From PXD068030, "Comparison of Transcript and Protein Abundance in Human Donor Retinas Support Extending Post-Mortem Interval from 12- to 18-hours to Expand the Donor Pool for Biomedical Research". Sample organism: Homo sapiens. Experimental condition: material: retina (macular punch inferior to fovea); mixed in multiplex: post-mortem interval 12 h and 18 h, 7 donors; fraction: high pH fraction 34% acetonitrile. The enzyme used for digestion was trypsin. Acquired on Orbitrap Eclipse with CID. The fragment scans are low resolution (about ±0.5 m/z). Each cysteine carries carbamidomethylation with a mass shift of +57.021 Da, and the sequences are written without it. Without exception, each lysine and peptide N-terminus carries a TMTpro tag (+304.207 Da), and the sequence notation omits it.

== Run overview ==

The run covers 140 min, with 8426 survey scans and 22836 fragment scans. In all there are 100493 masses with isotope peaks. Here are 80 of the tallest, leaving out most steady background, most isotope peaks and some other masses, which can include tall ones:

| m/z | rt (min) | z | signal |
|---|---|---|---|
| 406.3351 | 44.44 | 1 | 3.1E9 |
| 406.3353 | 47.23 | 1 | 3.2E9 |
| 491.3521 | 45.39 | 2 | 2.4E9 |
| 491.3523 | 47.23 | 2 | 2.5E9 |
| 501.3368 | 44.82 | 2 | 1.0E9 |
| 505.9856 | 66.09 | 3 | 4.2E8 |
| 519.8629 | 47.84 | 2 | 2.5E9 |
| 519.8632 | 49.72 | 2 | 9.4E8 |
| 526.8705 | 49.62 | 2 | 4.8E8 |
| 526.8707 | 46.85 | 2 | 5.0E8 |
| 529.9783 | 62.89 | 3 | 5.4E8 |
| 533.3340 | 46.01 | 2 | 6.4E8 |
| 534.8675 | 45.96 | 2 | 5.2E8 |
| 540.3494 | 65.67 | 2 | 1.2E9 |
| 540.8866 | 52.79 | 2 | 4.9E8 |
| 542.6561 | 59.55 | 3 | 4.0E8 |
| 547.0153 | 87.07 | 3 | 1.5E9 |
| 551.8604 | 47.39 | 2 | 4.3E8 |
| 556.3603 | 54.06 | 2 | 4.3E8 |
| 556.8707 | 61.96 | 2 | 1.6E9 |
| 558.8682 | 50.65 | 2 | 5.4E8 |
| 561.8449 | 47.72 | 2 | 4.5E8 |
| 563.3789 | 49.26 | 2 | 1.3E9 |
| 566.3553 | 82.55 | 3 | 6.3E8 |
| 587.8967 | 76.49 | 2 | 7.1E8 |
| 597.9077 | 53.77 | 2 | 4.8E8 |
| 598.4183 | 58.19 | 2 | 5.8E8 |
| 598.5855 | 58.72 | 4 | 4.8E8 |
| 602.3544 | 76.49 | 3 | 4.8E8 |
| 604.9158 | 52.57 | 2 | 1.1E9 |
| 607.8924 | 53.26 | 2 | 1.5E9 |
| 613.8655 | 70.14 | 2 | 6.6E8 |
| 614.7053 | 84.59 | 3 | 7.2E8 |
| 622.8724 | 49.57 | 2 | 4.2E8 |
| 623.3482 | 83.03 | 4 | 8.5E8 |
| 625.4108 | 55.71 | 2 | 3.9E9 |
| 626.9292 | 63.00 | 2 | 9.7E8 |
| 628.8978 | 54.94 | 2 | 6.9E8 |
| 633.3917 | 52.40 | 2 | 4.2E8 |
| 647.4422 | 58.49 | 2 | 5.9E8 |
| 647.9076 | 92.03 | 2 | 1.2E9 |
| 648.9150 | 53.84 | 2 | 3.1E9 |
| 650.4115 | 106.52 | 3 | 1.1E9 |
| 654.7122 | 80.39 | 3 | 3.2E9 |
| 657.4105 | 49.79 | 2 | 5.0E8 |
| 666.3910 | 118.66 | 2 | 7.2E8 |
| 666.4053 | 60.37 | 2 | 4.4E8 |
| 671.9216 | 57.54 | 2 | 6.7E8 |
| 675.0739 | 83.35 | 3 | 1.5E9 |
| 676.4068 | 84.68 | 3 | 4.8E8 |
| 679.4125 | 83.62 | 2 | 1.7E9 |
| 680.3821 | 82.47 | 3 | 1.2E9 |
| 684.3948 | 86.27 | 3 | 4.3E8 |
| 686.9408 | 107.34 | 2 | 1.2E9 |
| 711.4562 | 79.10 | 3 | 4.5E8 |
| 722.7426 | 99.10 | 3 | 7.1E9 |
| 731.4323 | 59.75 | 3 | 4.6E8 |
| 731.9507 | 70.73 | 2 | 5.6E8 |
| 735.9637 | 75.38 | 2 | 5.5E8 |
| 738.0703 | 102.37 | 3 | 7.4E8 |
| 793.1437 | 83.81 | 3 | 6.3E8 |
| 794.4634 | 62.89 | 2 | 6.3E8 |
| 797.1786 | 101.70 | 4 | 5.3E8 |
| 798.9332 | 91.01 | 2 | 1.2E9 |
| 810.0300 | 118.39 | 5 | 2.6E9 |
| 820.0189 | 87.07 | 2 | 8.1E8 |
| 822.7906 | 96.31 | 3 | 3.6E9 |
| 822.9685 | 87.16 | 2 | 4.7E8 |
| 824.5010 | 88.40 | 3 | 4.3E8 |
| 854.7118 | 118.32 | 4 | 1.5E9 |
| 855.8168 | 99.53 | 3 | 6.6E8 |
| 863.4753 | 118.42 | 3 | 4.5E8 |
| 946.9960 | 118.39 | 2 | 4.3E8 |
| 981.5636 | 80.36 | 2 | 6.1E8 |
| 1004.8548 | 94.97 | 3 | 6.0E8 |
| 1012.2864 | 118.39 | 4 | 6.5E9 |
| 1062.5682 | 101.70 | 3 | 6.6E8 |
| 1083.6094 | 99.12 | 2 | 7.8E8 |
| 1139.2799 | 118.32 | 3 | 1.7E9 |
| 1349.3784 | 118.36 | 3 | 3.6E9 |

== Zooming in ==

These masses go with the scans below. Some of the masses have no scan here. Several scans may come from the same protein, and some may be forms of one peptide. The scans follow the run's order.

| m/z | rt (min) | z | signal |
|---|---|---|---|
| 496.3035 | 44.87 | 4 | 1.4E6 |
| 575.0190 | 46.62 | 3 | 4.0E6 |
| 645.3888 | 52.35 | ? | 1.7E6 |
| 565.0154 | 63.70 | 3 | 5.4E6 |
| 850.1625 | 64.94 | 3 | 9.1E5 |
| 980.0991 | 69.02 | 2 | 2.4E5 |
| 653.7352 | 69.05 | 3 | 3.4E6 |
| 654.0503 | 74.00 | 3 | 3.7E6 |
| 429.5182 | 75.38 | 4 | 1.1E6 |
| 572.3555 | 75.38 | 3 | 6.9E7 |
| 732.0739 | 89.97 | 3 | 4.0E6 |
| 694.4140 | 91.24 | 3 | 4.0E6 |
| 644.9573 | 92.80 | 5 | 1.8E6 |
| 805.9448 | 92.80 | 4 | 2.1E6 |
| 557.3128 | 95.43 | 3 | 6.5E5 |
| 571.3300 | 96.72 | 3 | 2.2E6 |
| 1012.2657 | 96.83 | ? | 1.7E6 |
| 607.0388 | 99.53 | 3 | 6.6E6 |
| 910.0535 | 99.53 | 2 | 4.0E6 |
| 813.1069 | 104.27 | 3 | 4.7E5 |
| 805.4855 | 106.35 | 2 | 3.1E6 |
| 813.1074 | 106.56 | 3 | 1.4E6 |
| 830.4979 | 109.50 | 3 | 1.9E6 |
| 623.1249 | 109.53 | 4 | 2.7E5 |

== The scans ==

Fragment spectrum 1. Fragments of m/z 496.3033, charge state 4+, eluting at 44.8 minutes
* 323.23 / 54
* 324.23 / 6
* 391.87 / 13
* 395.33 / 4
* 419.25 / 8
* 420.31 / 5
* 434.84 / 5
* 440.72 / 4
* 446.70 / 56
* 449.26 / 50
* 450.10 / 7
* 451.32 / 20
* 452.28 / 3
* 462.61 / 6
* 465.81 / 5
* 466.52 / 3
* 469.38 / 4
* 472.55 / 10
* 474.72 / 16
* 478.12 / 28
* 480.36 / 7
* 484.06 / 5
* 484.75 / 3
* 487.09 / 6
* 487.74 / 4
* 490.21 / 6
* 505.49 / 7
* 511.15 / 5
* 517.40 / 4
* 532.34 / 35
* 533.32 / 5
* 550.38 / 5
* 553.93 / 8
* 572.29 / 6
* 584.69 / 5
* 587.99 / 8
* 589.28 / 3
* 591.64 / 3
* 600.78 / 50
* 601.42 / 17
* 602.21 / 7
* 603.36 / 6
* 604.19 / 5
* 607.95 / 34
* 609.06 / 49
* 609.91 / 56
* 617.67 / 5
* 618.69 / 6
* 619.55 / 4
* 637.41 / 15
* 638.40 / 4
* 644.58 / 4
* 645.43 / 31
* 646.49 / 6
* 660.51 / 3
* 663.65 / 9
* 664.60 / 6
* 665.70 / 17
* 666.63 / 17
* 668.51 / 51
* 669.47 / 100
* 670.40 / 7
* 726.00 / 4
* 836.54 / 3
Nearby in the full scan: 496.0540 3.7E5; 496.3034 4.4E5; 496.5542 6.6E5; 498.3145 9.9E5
Possible identities: unknown

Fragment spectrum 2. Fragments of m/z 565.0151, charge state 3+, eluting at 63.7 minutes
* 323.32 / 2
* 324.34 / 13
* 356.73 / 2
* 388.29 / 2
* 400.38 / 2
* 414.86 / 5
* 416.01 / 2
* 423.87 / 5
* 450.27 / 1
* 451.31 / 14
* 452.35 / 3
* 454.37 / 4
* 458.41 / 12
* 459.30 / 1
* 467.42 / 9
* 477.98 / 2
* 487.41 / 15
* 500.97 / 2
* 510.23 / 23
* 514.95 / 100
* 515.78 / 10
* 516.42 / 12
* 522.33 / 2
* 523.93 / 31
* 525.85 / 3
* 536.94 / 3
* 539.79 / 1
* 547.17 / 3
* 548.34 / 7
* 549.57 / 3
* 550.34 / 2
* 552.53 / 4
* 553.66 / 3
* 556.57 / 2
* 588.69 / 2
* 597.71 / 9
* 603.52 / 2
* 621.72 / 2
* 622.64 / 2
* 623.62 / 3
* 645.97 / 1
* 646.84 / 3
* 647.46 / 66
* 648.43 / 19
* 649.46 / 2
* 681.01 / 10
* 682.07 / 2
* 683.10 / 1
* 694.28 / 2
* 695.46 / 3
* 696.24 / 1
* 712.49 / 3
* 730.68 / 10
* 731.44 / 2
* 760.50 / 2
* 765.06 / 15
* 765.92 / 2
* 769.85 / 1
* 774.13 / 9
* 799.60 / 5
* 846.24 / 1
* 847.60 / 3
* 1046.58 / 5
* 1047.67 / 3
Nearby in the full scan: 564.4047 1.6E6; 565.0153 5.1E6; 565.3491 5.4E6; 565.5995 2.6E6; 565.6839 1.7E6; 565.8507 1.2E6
Possible identities:
1) GHFSISIPVK | 99%
From: Alpha-2-macroglobulin (A2M, P01023)
Assignments: b5++ at 423.87, y1 at 451.31, y1 isotope at 452.35, b6-H2O++ at 458.41, b6++ at 467.42, b7-H2O++ at 514.95, b7++ at 523.93, y8++ at 597.71, y3 at 647.46, y3 isotope at 648.43, y5 at 847.60, b7 at 1046.58

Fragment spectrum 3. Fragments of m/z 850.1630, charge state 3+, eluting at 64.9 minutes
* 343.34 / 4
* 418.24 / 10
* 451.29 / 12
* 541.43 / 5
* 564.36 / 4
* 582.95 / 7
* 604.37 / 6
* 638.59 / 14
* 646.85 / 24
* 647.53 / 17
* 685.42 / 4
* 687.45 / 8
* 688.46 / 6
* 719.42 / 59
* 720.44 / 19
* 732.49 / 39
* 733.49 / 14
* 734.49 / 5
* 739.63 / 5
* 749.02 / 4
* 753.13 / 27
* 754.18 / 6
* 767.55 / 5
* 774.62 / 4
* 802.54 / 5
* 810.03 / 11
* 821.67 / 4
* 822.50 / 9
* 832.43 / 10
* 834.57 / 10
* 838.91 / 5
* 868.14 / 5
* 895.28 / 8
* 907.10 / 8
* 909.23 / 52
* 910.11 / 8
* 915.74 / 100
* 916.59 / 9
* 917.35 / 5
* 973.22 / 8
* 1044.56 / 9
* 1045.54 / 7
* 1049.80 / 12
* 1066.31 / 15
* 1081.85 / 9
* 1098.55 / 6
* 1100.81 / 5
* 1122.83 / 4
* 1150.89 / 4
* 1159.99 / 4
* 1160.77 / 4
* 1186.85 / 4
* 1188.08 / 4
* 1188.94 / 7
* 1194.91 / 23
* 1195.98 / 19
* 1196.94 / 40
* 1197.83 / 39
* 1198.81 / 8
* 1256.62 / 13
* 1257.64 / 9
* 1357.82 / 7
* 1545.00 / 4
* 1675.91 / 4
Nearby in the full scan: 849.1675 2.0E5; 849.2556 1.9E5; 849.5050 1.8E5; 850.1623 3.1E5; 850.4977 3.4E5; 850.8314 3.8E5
Possible identities:
1) LWDPNNPDQKPALK | 99%
From: Telomerase-binding protein EST1A (SMG6, Q86US8)
Assignments: b1 at 418.24, y1 at 451.29, y2 at 564.36, y5++ at 582.95, b2 at 604.37, y6++ at 646.85, b3 at 719.42, b3 isotope at 720.44, y4 at 732.49, y4 isotope at 733.49, y8++ at 753.13, y9++ at 810.03, b10++ at 909.23, y11++ at 915.74, y12++ at 973.22, b6 at 1044.56, b6 isotope at 1045.54, b13++ at 1049.80, y13++ at 1066.31, b8 at 1256.62, b8 isotope at 1257.64

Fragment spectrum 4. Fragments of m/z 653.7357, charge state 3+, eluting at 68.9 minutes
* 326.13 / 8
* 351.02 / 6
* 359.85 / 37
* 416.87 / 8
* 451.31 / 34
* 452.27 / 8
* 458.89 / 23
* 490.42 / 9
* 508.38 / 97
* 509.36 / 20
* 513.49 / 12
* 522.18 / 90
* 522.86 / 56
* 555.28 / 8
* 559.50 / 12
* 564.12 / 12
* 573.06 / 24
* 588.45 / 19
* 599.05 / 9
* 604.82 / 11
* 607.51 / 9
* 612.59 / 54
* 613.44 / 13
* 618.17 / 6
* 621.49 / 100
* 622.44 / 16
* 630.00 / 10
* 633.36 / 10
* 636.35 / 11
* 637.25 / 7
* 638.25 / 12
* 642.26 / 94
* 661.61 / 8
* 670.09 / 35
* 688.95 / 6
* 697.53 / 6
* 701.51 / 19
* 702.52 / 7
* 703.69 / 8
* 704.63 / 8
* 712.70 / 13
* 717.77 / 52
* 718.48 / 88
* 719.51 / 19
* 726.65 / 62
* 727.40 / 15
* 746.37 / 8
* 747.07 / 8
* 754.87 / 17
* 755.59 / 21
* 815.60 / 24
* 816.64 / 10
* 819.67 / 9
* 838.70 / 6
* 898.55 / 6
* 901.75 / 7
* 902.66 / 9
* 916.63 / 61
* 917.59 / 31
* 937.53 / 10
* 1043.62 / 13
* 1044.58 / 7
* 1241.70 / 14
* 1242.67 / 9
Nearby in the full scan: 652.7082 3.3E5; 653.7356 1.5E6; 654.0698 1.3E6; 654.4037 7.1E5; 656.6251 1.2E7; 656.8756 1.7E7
Possible identities:
1) ALVLNTPNNPLGK | 99%
From: Kynurenine--oxoglutarate transaminase 1 (KYAT1, Q16773)
Assignments: y4++ at 359.85, y5++ at 416.87, y1 at 451.31, y1 isotope at 452.27, b6++ at 458.89, y2-H2O at 490.42, y2 at 508.38, y2 isotope at 509.36, y7++ at 522.18, y8++ at 573.06, b3 at 588.45, b9-H2O++ at 612.59, y3 at 621.49, y3 isotope at 622.44, y9++ at 630.00, b10++ at 670.09, b4 at 701.51, b4 isotope at 702.52, y4 at 718.48, y4 isotope at 719.51, b11++ at 726.65, b12++ at 754.87, b5 at 815.60, b5 isotope at 816.64, b6-H2O at 898.55, b6 at 916.63, b6 isotope at 917.59, y7 at 1043.62, y7 isotope at 1044.58, b9 or y9-NH3 at 1241.70

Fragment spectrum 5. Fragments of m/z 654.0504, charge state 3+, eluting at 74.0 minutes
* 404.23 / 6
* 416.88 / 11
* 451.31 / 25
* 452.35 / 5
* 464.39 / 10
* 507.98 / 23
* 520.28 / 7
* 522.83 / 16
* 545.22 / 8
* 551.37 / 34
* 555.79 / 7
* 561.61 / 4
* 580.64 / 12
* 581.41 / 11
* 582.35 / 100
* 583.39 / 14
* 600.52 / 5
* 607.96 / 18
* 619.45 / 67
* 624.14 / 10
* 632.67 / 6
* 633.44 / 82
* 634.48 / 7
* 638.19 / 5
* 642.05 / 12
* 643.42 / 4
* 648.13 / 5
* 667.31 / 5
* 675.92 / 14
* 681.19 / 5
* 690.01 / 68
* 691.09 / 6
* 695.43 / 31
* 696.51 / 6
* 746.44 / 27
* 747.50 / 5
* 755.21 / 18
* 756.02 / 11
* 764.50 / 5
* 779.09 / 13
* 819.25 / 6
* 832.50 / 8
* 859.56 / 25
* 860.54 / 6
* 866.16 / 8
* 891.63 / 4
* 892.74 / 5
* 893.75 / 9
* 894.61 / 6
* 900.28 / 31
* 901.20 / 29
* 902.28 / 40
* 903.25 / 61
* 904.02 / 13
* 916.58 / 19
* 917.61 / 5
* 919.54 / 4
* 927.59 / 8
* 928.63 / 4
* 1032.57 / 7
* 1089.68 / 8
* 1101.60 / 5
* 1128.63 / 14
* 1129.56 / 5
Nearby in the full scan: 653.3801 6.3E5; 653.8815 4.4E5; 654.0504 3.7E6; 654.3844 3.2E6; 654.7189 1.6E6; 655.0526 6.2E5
Possible identities:
1) VGWVLGPDHIMK | 99%
From: Kynurenine--oxoglutarate transaminase 1 (KYAT1, Q16773)
Assignments: b1 at 404.23, y4++ at 416.88, y1 at 451.31, y1 isotope at 452.35, y6++ at 522.83, y7++ at 551.37, b8-H2O++ at 555.79, y2 at 582.35, y2 isotope at 583.39, y8++ at 607.96, a3 at 619.45, b9++ at 633.44, b10++ at 690.01, y3 at 695.43, y3 isotope at 696.51, b4 at 746.44, b4 isotope at 747.50, y11++ at 779.09, y4 at 832.50, b5 at 859.56, b5 isotope at 860.54, b6 at 916.58, b6 isotope at 917.61, y7 at 1101.60, b8 at 1128.63, b8 isotope at 1129.56

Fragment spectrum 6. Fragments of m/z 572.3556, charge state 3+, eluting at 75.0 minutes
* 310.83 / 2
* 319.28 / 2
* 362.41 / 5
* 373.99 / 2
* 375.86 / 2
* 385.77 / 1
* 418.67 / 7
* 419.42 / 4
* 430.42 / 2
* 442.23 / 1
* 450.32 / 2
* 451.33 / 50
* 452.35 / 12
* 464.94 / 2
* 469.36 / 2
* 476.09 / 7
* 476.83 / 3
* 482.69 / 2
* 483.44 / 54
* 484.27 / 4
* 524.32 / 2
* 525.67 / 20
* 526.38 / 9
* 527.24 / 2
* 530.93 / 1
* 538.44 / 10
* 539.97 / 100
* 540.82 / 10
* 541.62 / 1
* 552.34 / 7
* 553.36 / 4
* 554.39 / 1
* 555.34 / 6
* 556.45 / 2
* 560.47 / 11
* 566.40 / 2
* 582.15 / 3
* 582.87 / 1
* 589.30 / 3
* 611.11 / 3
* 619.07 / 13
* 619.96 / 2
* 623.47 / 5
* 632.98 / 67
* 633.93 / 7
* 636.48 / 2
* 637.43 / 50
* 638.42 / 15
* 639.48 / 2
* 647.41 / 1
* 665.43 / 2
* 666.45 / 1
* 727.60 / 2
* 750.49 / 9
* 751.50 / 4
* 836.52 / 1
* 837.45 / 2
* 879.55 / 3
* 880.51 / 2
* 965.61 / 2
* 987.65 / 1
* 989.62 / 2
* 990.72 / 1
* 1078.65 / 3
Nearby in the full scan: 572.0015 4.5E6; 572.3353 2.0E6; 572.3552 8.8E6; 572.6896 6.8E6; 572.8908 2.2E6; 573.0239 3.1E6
Possible identities:
1) HLPALELWK | 99%
From: Rhodopsin kinase GRK1 (GRK1, Q15835)
Assignments: b4++ at 362.41, y3++ at 375.86, b5++ at 418.67, y1 at 451.33, y1 isotope at 452.35, b6++ at 483.44, b7++ at 539.97, b2 at 555.34, b2 isotope at 556.45, b8++ at 632.98, y2 at 637.43, y2 isotope at 638.42, y3 at 750.49, y3 isotope at 751.50, y4 at 879.55, y4 isotope at 880.51, b6 at 965.61, b7 at 1078.65

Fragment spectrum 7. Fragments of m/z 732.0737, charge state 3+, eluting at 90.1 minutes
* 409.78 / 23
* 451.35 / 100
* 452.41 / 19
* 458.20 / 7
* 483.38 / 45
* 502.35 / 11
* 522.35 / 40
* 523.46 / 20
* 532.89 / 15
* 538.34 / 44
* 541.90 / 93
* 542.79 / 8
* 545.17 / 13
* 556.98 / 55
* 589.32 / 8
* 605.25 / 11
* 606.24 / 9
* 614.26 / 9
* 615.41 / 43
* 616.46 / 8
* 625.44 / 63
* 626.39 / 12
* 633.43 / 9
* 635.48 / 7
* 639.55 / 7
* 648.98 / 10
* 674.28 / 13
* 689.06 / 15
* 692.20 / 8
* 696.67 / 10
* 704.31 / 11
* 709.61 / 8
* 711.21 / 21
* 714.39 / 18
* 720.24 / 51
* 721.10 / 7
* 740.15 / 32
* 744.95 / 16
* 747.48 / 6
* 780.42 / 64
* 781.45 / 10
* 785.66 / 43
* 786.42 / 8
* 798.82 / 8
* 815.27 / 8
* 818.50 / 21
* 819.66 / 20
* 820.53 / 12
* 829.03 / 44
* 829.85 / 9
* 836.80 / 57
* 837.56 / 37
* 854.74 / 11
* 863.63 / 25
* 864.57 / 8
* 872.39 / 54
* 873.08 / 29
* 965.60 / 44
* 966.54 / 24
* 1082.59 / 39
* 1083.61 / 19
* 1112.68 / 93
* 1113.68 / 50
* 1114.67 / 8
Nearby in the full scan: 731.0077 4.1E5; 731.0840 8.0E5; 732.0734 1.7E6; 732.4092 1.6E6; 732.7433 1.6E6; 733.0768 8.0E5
Possible identities:
1) SIELAFFPSCLSSK | 99%
From: Tigger transposable element-derived protein 4 (TIGD4, Q8IY51)
Assignments: y1 at 451.35, y1 isotope at 452.41, y2 at 538.34, y7++ at 541.90, b7++ at 556.98, y8++ at 615.41, y3 at 625.44, y3 isotope at 626.39, b9++ at 648.98, y9++ at 689.06, b4 at 747.48, b11++ at 785.66, b5 at 818.50, b12++ at 829.03, b13-H2O++ at 863.63, b13++ at 872.39, b6 at 965.60, b6 isotope at 966.54, y7 at 1082.59, y7 isotope at 1083.61, b7 at 1112.68, b7 isotope at 1113.68

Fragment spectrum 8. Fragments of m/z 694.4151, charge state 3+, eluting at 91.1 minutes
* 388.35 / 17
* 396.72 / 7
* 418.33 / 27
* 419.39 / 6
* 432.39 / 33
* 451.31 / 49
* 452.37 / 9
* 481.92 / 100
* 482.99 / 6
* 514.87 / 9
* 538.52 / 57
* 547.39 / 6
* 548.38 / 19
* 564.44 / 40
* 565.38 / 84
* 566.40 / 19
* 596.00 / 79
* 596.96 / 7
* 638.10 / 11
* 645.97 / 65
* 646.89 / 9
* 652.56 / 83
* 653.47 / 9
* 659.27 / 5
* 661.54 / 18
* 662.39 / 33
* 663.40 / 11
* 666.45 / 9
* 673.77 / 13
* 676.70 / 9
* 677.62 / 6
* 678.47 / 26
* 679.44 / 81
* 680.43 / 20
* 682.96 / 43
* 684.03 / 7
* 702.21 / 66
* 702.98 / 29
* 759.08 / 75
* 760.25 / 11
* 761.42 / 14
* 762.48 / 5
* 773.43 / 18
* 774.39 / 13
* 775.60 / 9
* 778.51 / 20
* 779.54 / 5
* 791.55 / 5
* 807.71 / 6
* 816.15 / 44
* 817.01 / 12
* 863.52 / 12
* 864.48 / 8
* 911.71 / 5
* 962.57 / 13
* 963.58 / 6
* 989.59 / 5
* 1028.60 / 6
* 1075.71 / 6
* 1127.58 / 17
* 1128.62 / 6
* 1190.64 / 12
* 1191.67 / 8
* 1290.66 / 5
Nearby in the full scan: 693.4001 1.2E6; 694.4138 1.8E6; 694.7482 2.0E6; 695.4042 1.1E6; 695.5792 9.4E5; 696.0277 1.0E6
Possible identities:
1) IPYNAVLDLVNNK | 99%
From: Sulfhydryl oxidase 2 (QSOX2, Q6ZRP7)
Assignments: b4++ at 396.72, b1 at 418.33, b1 isotope at 419.39, b5++ at 432.39, y1 at 451.31, y1 isotope at 452.37, b6++ at 481.92, b7++ at 538.52, y2-H2O at 547.39, y2-NH3 at 548.38, y2 at 565.38, y2 isotope at 566.40, b8++ at 596.00, b9++ at 652.56, y3-NH3 at 662.39, y3-NH3 isotope at 663.40, b3 at 678.47, y3 at 679.44, y3 isotope at 680.43, b10++ or y10++ at 702.21, b11++ at 759.08, y4-NH3 at 761.42, y4-NH3 isotope at 762.48, y4 at 778.51, y4 isotope at 779.54, b12++ at 816.15, b5 at 863.52, b5 isotope at 864.48, b6 at 962.57, b6 isotope at 963.58, y6-NH3 at 989.59, b7 at 1075.71, b8 at 1190.64, b8 isotope at 1191.67

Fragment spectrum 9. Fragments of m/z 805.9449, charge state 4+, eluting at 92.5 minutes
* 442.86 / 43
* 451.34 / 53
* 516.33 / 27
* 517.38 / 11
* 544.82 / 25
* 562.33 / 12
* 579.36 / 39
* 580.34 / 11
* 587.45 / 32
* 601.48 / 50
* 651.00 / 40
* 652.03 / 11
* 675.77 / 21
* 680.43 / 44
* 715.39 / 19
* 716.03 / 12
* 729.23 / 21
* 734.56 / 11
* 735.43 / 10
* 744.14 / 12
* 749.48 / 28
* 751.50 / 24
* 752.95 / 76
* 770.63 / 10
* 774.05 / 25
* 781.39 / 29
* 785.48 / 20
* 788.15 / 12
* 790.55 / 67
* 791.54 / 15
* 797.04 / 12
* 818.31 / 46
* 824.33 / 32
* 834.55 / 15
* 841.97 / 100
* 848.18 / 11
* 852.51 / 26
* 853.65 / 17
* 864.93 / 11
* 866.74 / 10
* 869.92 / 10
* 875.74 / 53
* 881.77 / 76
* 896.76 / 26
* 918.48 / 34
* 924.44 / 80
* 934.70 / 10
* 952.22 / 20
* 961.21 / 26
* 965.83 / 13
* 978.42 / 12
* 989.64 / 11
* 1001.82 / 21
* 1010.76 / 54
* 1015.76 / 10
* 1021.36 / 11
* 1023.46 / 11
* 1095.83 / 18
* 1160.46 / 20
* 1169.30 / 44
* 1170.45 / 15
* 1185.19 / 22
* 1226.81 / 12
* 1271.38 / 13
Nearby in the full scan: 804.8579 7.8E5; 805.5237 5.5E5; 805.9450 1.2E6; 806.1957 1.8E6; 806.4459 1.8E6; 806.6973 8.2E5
Possible identities:
1) VIHDN(deam)FGIVEGLM(ox)TTVHAITATQK | 90%
From: Glyceraldehyde-3-phosphate dehydrogenase (GAPDH, P04406)
Assignments: b5++ at 442.86, y1 at 451.34, b6++ at 516.33, b7++ at 544.82, y2-NH3 at 562.33, y2 at 579.36, y2 isotope at 580.34, y8++ at 587.45, b8++ at 601.48, b9++ at 651.00, y3 at 680.43, b10++ at 715.39, b11++ at 744.14, y4 at 751.50, b18+++ at 752.95, b19+++ at 790.55, y20+++ at 818.31, b20+++ at 824.33, y5-H2O at 834.55, y5 at 852.51, y5 isotope at 853.65, b22+++ at 881.77, y14++ at 896.76, b14++ or b23+++ at 924.44, y15++ at 961.21, y16++ at 1010.76, b16-H2O++ at 1015.76, y18++ at 1095.83, y19++ at 1169.30, b19++ at 1185.19, y20++ or b20-H2O++ at 1226.81, b21++ at 1271.38

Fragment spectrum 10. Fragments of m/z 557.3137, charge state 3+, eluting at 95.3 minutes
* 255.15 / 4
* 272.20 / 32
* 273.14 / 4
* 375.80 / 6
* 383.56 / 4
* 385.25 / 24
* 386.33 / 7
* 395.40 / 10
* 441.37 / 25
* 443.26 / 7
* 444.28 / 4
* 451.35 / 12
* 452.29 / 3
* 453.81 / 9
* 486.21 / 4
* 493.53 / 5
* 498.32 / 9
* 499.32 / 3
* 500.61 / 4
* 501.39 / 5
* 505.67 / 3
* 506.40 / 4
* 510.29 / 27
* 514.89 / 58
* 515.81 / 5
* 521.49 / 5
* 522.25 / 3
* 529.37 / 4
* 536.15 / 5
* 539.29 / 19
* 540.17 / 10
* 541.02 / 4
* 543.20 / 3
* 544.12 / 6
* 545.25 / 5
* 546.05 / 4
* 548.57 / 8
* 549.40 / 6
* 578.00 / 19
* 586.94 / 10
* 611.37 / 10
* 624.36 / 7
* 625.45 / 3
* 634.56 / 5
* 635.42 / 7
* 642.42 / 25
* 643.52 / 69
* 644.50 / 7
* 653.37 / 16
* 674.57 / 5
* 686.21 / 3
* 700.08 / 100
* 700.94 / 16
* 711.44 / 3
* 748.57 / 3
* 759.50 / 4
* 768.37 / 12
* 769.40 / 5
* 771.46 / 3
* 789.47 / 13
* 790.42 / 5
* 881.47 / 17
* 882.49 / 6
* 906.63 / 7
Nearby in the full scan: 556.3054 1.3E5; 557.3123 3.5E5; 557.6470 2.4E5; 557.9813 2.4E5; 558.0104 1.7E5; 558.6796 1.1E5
Possible identities:
1) N(deam)GFSGLFSGLIPR | 75%
From: Mitochondrial glutathione transporter SLC25A40 (SLC25A40, Q8TBP6), if the peptide is right
Assignments: y2-NH3 at 255.15, y2 at 272.20, y3 at 385.25, y3 isotope at 386.33, y7++ at 395.40, b6++ at 441.37, y4 at 498.32, y4 isotope at 499.32, b7++ at 514.89, b9-H2O++ at 578.00, b9++ at 586.94, b3 at 624.36, b3 isotope at 625.45, y6 at 642.42, b10++ at 643.52, b11++ at 700.08, b4 at 711.44, b5 at 768.37, b5 isotope at 769.40, y7 at 789.47, y7 isotope at 790.42, b6 at 881.47, b6 isotope at 882.49

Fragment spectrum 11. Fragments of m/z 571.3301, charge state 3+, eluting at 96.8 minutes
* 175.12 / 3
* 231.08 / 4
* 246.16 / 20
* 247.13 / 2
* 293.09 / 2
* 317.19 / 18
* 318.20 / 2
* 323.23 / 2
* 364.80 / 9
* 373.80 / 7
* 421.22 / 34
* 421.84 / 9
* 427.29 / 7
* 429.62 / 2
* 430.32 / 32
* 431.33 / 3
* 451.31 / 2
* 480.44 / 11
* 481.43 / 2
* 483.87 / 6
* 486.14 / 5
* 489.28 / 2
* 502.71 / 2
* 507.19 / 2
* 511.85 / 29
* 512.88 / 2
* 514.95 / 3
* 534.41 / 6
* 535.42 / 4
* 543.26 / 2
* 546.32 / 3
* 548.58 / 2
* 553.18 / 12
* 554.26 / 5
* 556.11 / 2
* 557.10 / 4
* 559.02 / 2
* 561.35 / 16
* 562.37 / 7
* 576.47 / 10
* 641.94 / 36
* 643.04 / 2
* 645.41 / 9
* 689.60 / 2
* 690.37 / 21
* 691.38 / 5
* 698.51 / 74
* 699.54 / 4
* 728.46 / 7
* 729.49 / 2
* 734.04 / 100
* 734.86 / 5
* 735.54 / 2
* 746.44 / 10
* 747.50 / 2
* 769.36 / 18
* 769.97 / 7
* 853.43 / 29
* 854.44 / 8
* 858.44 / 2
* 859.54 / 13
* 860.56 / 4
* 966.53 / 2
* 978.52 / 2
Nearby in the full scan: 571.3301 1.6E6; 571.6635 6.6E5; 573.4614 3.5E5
Possible identities:
1) ALGVTLYEMIAAR | 99%
From: Rhodopsin kinase GRK1 (GRK1, Q15835)
Assignments: y1 at 175.12, y2 at 246.16, y3 at 317.19, b6-H2O++ at 421.22, y7++ at 427.29, y4 at 430.32, y4 isotope at 431.33, y8++ at 483.87, b7++ at 511.85, y9++ at 534.41, b3 at 546.32, y5 at 561.35, y5 isotope at 562.37, b8++ at 576.47, b9++ at 641.94, b4 at 645.41, y6 at 690.37, y6 isotope at 691.38, b10++ at 698.51, b5-H2O at 728.46, b5-H2O isotope at 729.49, b11++ at 734.04, b5 at 746.44, b5 isotope at 747.50, b12++ at 769.36, y7 at 853.43, y7 isotope at 854.44, b6 at 859.54, b6 isotope at 860.56, y8 at 966.53

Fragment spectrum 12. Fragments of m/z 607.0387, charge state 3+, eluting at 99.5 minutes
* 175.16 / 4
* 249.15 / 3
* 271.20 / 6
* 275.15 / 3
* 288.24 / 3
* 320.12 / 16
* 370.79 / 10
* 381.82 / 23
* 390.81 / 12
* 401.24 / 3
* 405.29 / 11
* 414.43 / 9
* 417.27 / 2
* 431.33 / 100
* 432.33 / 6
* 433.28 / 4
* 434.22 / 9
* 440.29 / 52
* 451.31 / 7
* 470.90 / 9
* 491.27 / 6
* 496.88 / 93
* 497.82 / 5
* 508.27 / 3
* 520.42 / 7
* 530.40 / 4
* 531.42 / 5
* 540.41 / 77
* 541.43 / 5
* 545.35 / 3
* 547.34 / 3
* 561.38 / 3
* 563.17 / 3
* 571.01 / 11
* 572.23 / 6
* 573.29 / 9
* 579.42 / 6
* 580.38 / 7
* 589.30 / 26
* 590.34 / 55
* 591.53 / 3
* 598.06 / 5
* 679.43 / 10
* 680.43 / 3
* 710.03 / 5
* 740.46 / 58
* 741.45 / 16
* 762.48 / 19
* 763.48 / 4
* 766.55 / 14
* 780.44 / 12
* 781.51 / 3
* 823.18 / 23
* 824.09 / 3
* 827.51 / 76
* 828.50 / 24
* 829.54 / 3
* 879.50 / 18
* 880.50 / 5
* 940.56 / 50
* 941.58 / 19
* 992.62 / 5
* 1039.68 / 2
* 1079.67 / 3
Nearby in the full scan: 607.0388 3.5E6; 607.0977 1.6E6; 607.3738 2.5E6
Possible identities:
1) FGAVTVISPLELIR | 99%
From: Mitochondrial glutathione transporter SLC25A40 (SLC25A40, Q8TBP6)
Assignments: y1 at 175.16, y2-NH3 at 271.20, y2 at 288.24, y6++ at 370.79, b5++ at 390.81, y3 at 401.24, y7-H2O++ at 405.29, y7++ at 414.43, b6++ at 440.29, y8++ at 470.90, b2-H2O at 491.27, b7++ at 496.88, y9++ at 520.42, y4 at 530.40, b8-H2O++ at 531.42, b8++ at 540.41, y10++ at 571.01, b3 at 580.38, b9++ at 589.30, b4 at 679.43, b4 isotope at 680.43, b11++ at 710.03, y6 at 740.46, y6 isotope at 741.45, b5-H2O at 762.48, b5-H2O isotope at 763.48, b12++ at 766.55, b5 at 780.44, b5 isotope at 781.51, b13++ at 823.18, y7 at 827.51, y7 isotope at 828.50, b6 at 879.50, b6 isotope at 880.50, y8 at 940.56, y8 isotope at 941.58, b7 at 992.62, y9 at 1039.68, b8 at 1079.67

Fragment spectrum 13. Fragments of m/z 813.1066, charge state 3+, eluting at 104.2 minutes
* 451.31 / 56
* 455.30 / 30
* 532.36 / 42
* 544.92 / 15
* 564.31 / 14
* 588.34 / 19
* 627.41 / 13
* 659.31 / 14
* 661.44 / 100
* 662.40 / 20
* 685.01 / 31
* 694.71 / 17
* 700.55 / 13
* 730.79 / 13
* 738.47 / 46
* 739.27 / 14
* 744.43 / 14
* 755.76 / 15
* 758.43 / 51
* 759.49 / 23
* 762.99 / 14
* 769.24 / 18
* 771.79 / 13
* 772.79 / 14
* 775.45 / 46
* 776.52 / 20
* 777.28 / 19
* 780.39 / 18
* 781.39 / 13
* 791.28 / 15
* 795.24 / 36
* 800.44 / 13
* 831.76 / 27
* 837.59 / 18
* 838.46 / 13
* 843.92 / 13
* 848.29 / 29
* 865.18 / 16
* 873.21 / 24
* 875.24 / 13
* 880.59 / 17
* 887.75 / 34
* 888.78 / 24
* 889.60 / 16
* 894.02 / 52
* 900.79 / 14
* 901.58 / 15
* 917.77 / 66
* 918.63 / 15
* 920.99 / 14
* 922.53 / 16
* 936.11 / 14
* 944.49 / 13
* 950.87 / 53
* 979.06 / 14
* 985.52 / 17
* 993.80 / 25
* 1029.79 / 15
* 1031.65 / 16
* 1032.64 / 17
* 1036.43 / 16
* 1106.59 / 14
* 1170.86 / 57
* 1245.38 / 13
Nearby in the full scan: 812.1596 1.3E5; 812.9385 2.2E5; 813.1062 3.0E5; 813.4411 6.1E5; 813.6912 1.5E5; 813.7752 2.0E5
Possible identities:
1) QVPN(deam)ESFFNFFNPLK | 70%
2) QVPNESFFN(deam)FFNPLK | 25%
The peaks do not settle the modification site.
From: Nucleosome assembly protein 1-like 4 (NAP1L4, Q99733)
Assignments (best match): y1 at 451.31, b2 at 532.36, y2 at 564.31, y3 at 661.44, y3 isotope at 662.40, b9++ at 685.01, b4 at 744.43, b10++ at 758.43, y4 at 775.45, y4 isotope at 776.52, y5 at 922.53

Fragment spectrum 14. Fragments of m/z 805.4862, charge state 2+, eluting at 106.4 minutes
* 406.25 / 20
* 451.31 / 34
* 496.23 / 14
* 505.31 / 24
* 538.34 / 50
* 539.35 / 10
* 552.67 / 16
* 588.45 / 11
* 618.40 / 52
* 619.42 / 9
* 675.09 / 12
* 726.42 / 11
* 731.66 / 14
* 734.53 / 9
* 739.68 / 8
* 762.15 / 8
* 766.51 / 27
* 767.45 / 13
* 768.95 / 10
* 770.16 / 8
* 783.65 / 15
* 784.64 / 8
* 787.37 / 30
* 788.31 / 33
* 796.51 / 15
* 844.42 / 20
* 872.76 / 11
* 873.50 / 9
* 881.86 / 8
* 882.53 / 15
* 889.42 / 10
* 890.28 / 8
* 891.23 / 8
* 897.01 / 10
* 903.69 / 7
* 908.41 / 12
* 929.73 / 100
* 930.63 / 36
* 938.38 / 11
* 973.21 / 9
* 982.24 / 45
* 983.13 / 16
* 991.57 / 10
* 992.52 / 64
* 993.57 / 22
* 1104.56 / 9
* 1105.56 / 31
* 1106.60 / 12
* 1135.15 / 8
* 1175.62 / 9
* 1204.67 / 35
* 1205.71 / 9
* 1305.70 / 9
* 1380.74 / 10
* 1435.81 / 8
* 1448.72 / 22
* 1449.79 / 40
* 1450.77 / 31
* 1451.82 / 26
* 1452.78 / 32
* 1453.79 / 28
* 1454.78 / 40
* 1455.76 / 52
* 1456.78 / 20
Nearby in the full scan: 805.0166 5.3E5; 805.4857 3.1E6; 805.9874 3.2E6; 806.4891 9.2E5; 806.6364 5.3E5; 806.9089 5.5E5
Possible identities:
1) TVLPEFLAFLR | 99%
From: Isoform 2 of C-terminal-binding protein 2 (CTBP2, P56545-2)
Assignments: b1 at 406.25, b2 at 505.31, b3 at 618.40, y6 at 766.51, y6 isotope at 767.45, precursor-H2O++ at 796.51, b5 at 844.42, b6 at 991.57, y8 at 992.52, y8 isotope at 993.57, b7 at 1104.56, y9 at 1105.56, y9 isotope at 1106.60, b8 at 1175.62, y10 at 1204.67, y10 isotope at 1205.71, b10 at 1435.81

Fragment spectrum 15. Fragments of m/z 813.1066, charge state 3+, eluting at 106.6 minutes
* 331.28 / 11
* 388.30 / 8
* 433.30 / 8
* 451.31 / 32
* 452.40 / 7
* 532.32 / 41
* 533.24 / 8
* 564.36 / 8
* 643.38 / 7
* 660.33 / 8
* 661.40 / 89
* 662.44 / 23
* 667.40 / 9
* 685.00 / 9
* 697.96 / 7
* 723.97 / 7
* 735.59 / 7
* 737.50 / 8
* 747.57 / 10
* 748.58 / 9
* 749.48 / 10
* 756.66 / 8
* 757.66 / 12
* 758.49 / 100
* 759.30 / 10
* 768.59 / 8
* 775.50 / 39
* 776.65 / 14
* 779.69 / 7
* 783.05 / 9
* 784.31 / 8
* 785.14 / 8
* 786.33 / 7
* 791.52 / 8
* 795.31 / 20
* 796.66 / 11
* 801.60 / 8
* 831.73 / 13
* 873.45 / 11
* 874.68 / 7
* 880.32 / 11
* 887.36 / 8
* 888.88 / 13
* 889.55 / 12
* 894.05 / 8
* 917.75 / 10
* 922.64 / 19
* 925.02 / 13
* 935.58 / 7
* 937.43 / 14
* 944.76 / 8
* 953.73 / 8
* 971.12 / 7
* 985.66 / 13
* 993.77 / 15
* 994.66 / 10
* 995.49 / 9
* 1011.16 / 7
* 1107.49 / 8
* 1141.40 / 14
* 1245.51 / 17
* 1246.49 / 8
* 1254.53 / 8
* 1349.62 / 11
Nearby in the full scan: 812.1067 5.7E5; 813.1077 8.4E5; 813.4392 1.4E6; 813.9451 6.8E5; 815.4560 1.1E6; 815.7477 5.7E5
Possible identities:
1) QVPN(deam)ESFFNFFNPLK | 90%
From: Nucleosome assembly protein 1-like 4 (NAP1L4, Q99733)
Assignments: y3++ at 331.28, y4++ at 388.30, b1 at 433.30, y1 at 451.31, y1 isotope at 452.40, b2 at 532.32, b2 isotope at 533.24, y2 at 564.36, y3-H2O at 643.38, y3 at 661.40, y3 isotope at 662.44, b9++ at 685.00, b10-H2O++ at 749.48, b10++ at 758.49, y4 at 775.50, y4 isotope at 776.65, y10++ at 783.05, b5 at 873.45, b12++ at 888.88, y5 at 922.64, b13++ at 937.43, y13++ at 953.73, b7 at 1107.49, b8 at 1254.53

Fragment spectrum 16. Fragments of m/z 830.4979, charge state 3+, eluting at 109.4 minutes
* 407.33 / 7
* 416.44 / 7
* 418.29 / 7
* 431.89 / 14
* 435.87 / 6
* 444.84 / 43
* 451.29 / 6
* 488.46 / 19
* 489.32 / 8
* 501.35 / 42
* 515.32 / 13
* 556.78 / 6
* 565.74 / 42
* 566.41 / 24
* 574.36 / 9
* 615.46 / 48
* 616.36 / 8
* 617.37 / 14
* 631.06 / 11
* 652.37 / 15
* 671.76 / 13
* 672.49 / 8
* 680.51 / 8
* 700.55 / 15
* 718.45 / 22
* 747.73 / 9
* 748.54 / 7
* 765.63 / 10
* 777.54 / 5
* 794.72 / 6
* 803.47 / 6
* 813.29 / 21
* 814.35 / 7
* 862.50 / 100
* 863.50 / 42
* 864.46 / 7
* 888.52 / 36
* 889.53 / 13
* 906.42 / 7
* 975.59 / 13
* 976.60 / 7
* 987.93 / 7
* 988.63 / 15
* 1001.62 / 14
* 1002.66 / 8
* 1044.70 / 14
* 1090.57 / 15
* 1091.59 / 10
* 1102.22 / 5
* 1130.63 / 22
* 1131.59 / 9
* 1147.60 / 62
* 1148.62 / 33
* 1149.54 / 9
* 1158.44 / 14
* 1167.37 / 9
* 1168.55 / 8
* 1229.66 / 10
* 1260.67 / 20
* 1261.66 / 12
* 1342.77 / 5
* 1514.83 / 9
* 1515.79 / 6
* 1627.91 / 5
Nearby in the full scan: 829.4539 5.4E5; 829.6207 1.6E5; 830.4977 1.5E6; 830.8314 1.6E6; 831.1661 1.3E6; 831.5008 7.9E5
Possible identities:
1) LAQTLGLEVLGDIPLHLNIR | 99%
From: Iron-sulfur cluster transfer protein NUBPL (NUBPL, Q8TB37)
Assignments: b5++ at 416.44, b1 at 418.29, y7++ at 431.89, b6++ at 444.84, y8++ at 488.46, b7++ at 501.35, y4 at 515.32, y10++ at 574.36, b9++ at 615.46, b3 at 617.37, y11++ at 631.06, y5 at 652.37, y12++ at 680.51, b11++ at 700.55, b4 at 718.45, a5 at 803.47, y7 at 862.50, y7 isotope at 863.50, b6 at 888.52, b6 isotope at 889.53, y8 at 975.59, y8 isotope at 976.60, b16++ at 987.93, b7 at 1001.62, b7 isotope at 1002.66, b17++ at 1044.70, y9 at 1090.57, y9 isotope at 1091.59, b8 at 1130.63, b8 isotope at 1131.59, y10 at 1147.60, y10 isotope at 1148.62, b19++ at 1158.44, b9 at 1229.66, y11 at 1260.67, y11 isotope at 1261.66, b10 at 1342.77, b12 at 1514.83, b12 isotope at 1515.79, b13 at 1627.91

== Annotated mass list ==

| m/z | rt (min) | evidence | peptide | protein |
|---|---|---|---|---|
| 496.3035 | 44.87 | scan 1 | unlabelled | - |
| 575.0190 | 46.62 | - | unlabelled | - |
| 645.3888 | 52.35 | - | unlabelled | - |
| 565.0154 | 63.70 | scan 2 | GHFSISIPVK | A2M |
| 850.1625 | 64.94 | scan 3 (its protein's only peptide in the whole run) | LWDPNNPDQKPALK | SMG6 (rests on one peptide) |
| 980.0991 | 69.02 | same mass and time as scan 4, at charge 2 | ALVLNTPNNPLGK | KYAT1 |
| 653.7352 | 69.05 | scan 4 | ALVLNTPNNPLGK | KYAT1 |
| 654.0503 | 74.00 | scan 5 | VGWVLGPDHIMK | KYAT1 |
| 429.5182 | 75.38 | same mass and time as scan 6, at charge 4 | HLPALELWK | GRK1 |
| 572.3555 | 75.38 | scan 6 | HLPALELWK | GRK1 |
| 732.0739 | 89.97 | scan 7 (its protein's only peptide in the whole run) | SIELAFFPSCLSSK | TIGD4 (rests on one peptide) |
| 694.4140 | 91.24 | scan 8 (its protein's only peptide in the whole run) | IPYNAVLDLVNNK | QSOX2 (rests on one peptide) |
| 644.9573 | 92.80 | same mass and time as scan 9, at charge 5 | VIHDN(deam)FGIVEGLM(ox)TTVHAITATQK | GAPDH |
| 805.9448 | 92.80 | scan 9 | VIHDN(deam)FGIVEGLM(ox)TTVHAITATQK | GAPDH |
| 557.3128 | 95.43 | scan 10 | N(deam)GFSGLFSGLIPR (uncertain) | SLC25A40, if the peptide is right |
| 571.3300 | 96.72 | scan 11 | ALGVTLYEMIAAR | GRK1 |
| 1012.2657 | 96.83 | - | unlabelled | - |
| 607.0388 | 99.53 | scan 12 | FGAVTVISPLELIR | SLC25A40 |
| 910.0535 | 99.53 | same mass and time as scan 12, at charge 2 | FGAVTVISPLELIR | SLC25A40 |
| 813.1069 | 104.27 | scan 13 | QVPN(deam)ESFFNFFNPLK (site uncertain) | NAP1L4 |
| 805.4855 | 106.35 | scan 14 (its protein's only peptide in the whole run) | TVLPEFLAFLR | CTBP2 (rests on one peptide) |
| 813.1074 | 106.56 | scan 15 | QVPN(deam)ESFFNFFNPLK | NAP1L4 |
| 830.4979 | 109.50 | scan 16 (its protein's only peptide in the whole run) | LAQTLGLEVLGDIPLHLNIR | NUBPL (rests on one peptide) |
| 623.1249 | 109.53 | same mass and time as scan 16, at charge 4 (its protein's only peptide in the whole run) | LAQTLGLEVLGDIPLHLNIR | NUBPL (rests on one peptide) |

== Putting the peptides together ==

- Scans 4 and 5: 2 peptides of Kynurenine--oxoglutarate transaminase 1 (KYAT1, Q16773). These scans cover residues 177-189 and 256-267 of its 422 residues.
- Scans 6 and 11: 2 peptides of Rhodopsin kinase GRK1 (GRK1, Q15835). These scans cover residues 82-90 and 377-389 of its 563 residues.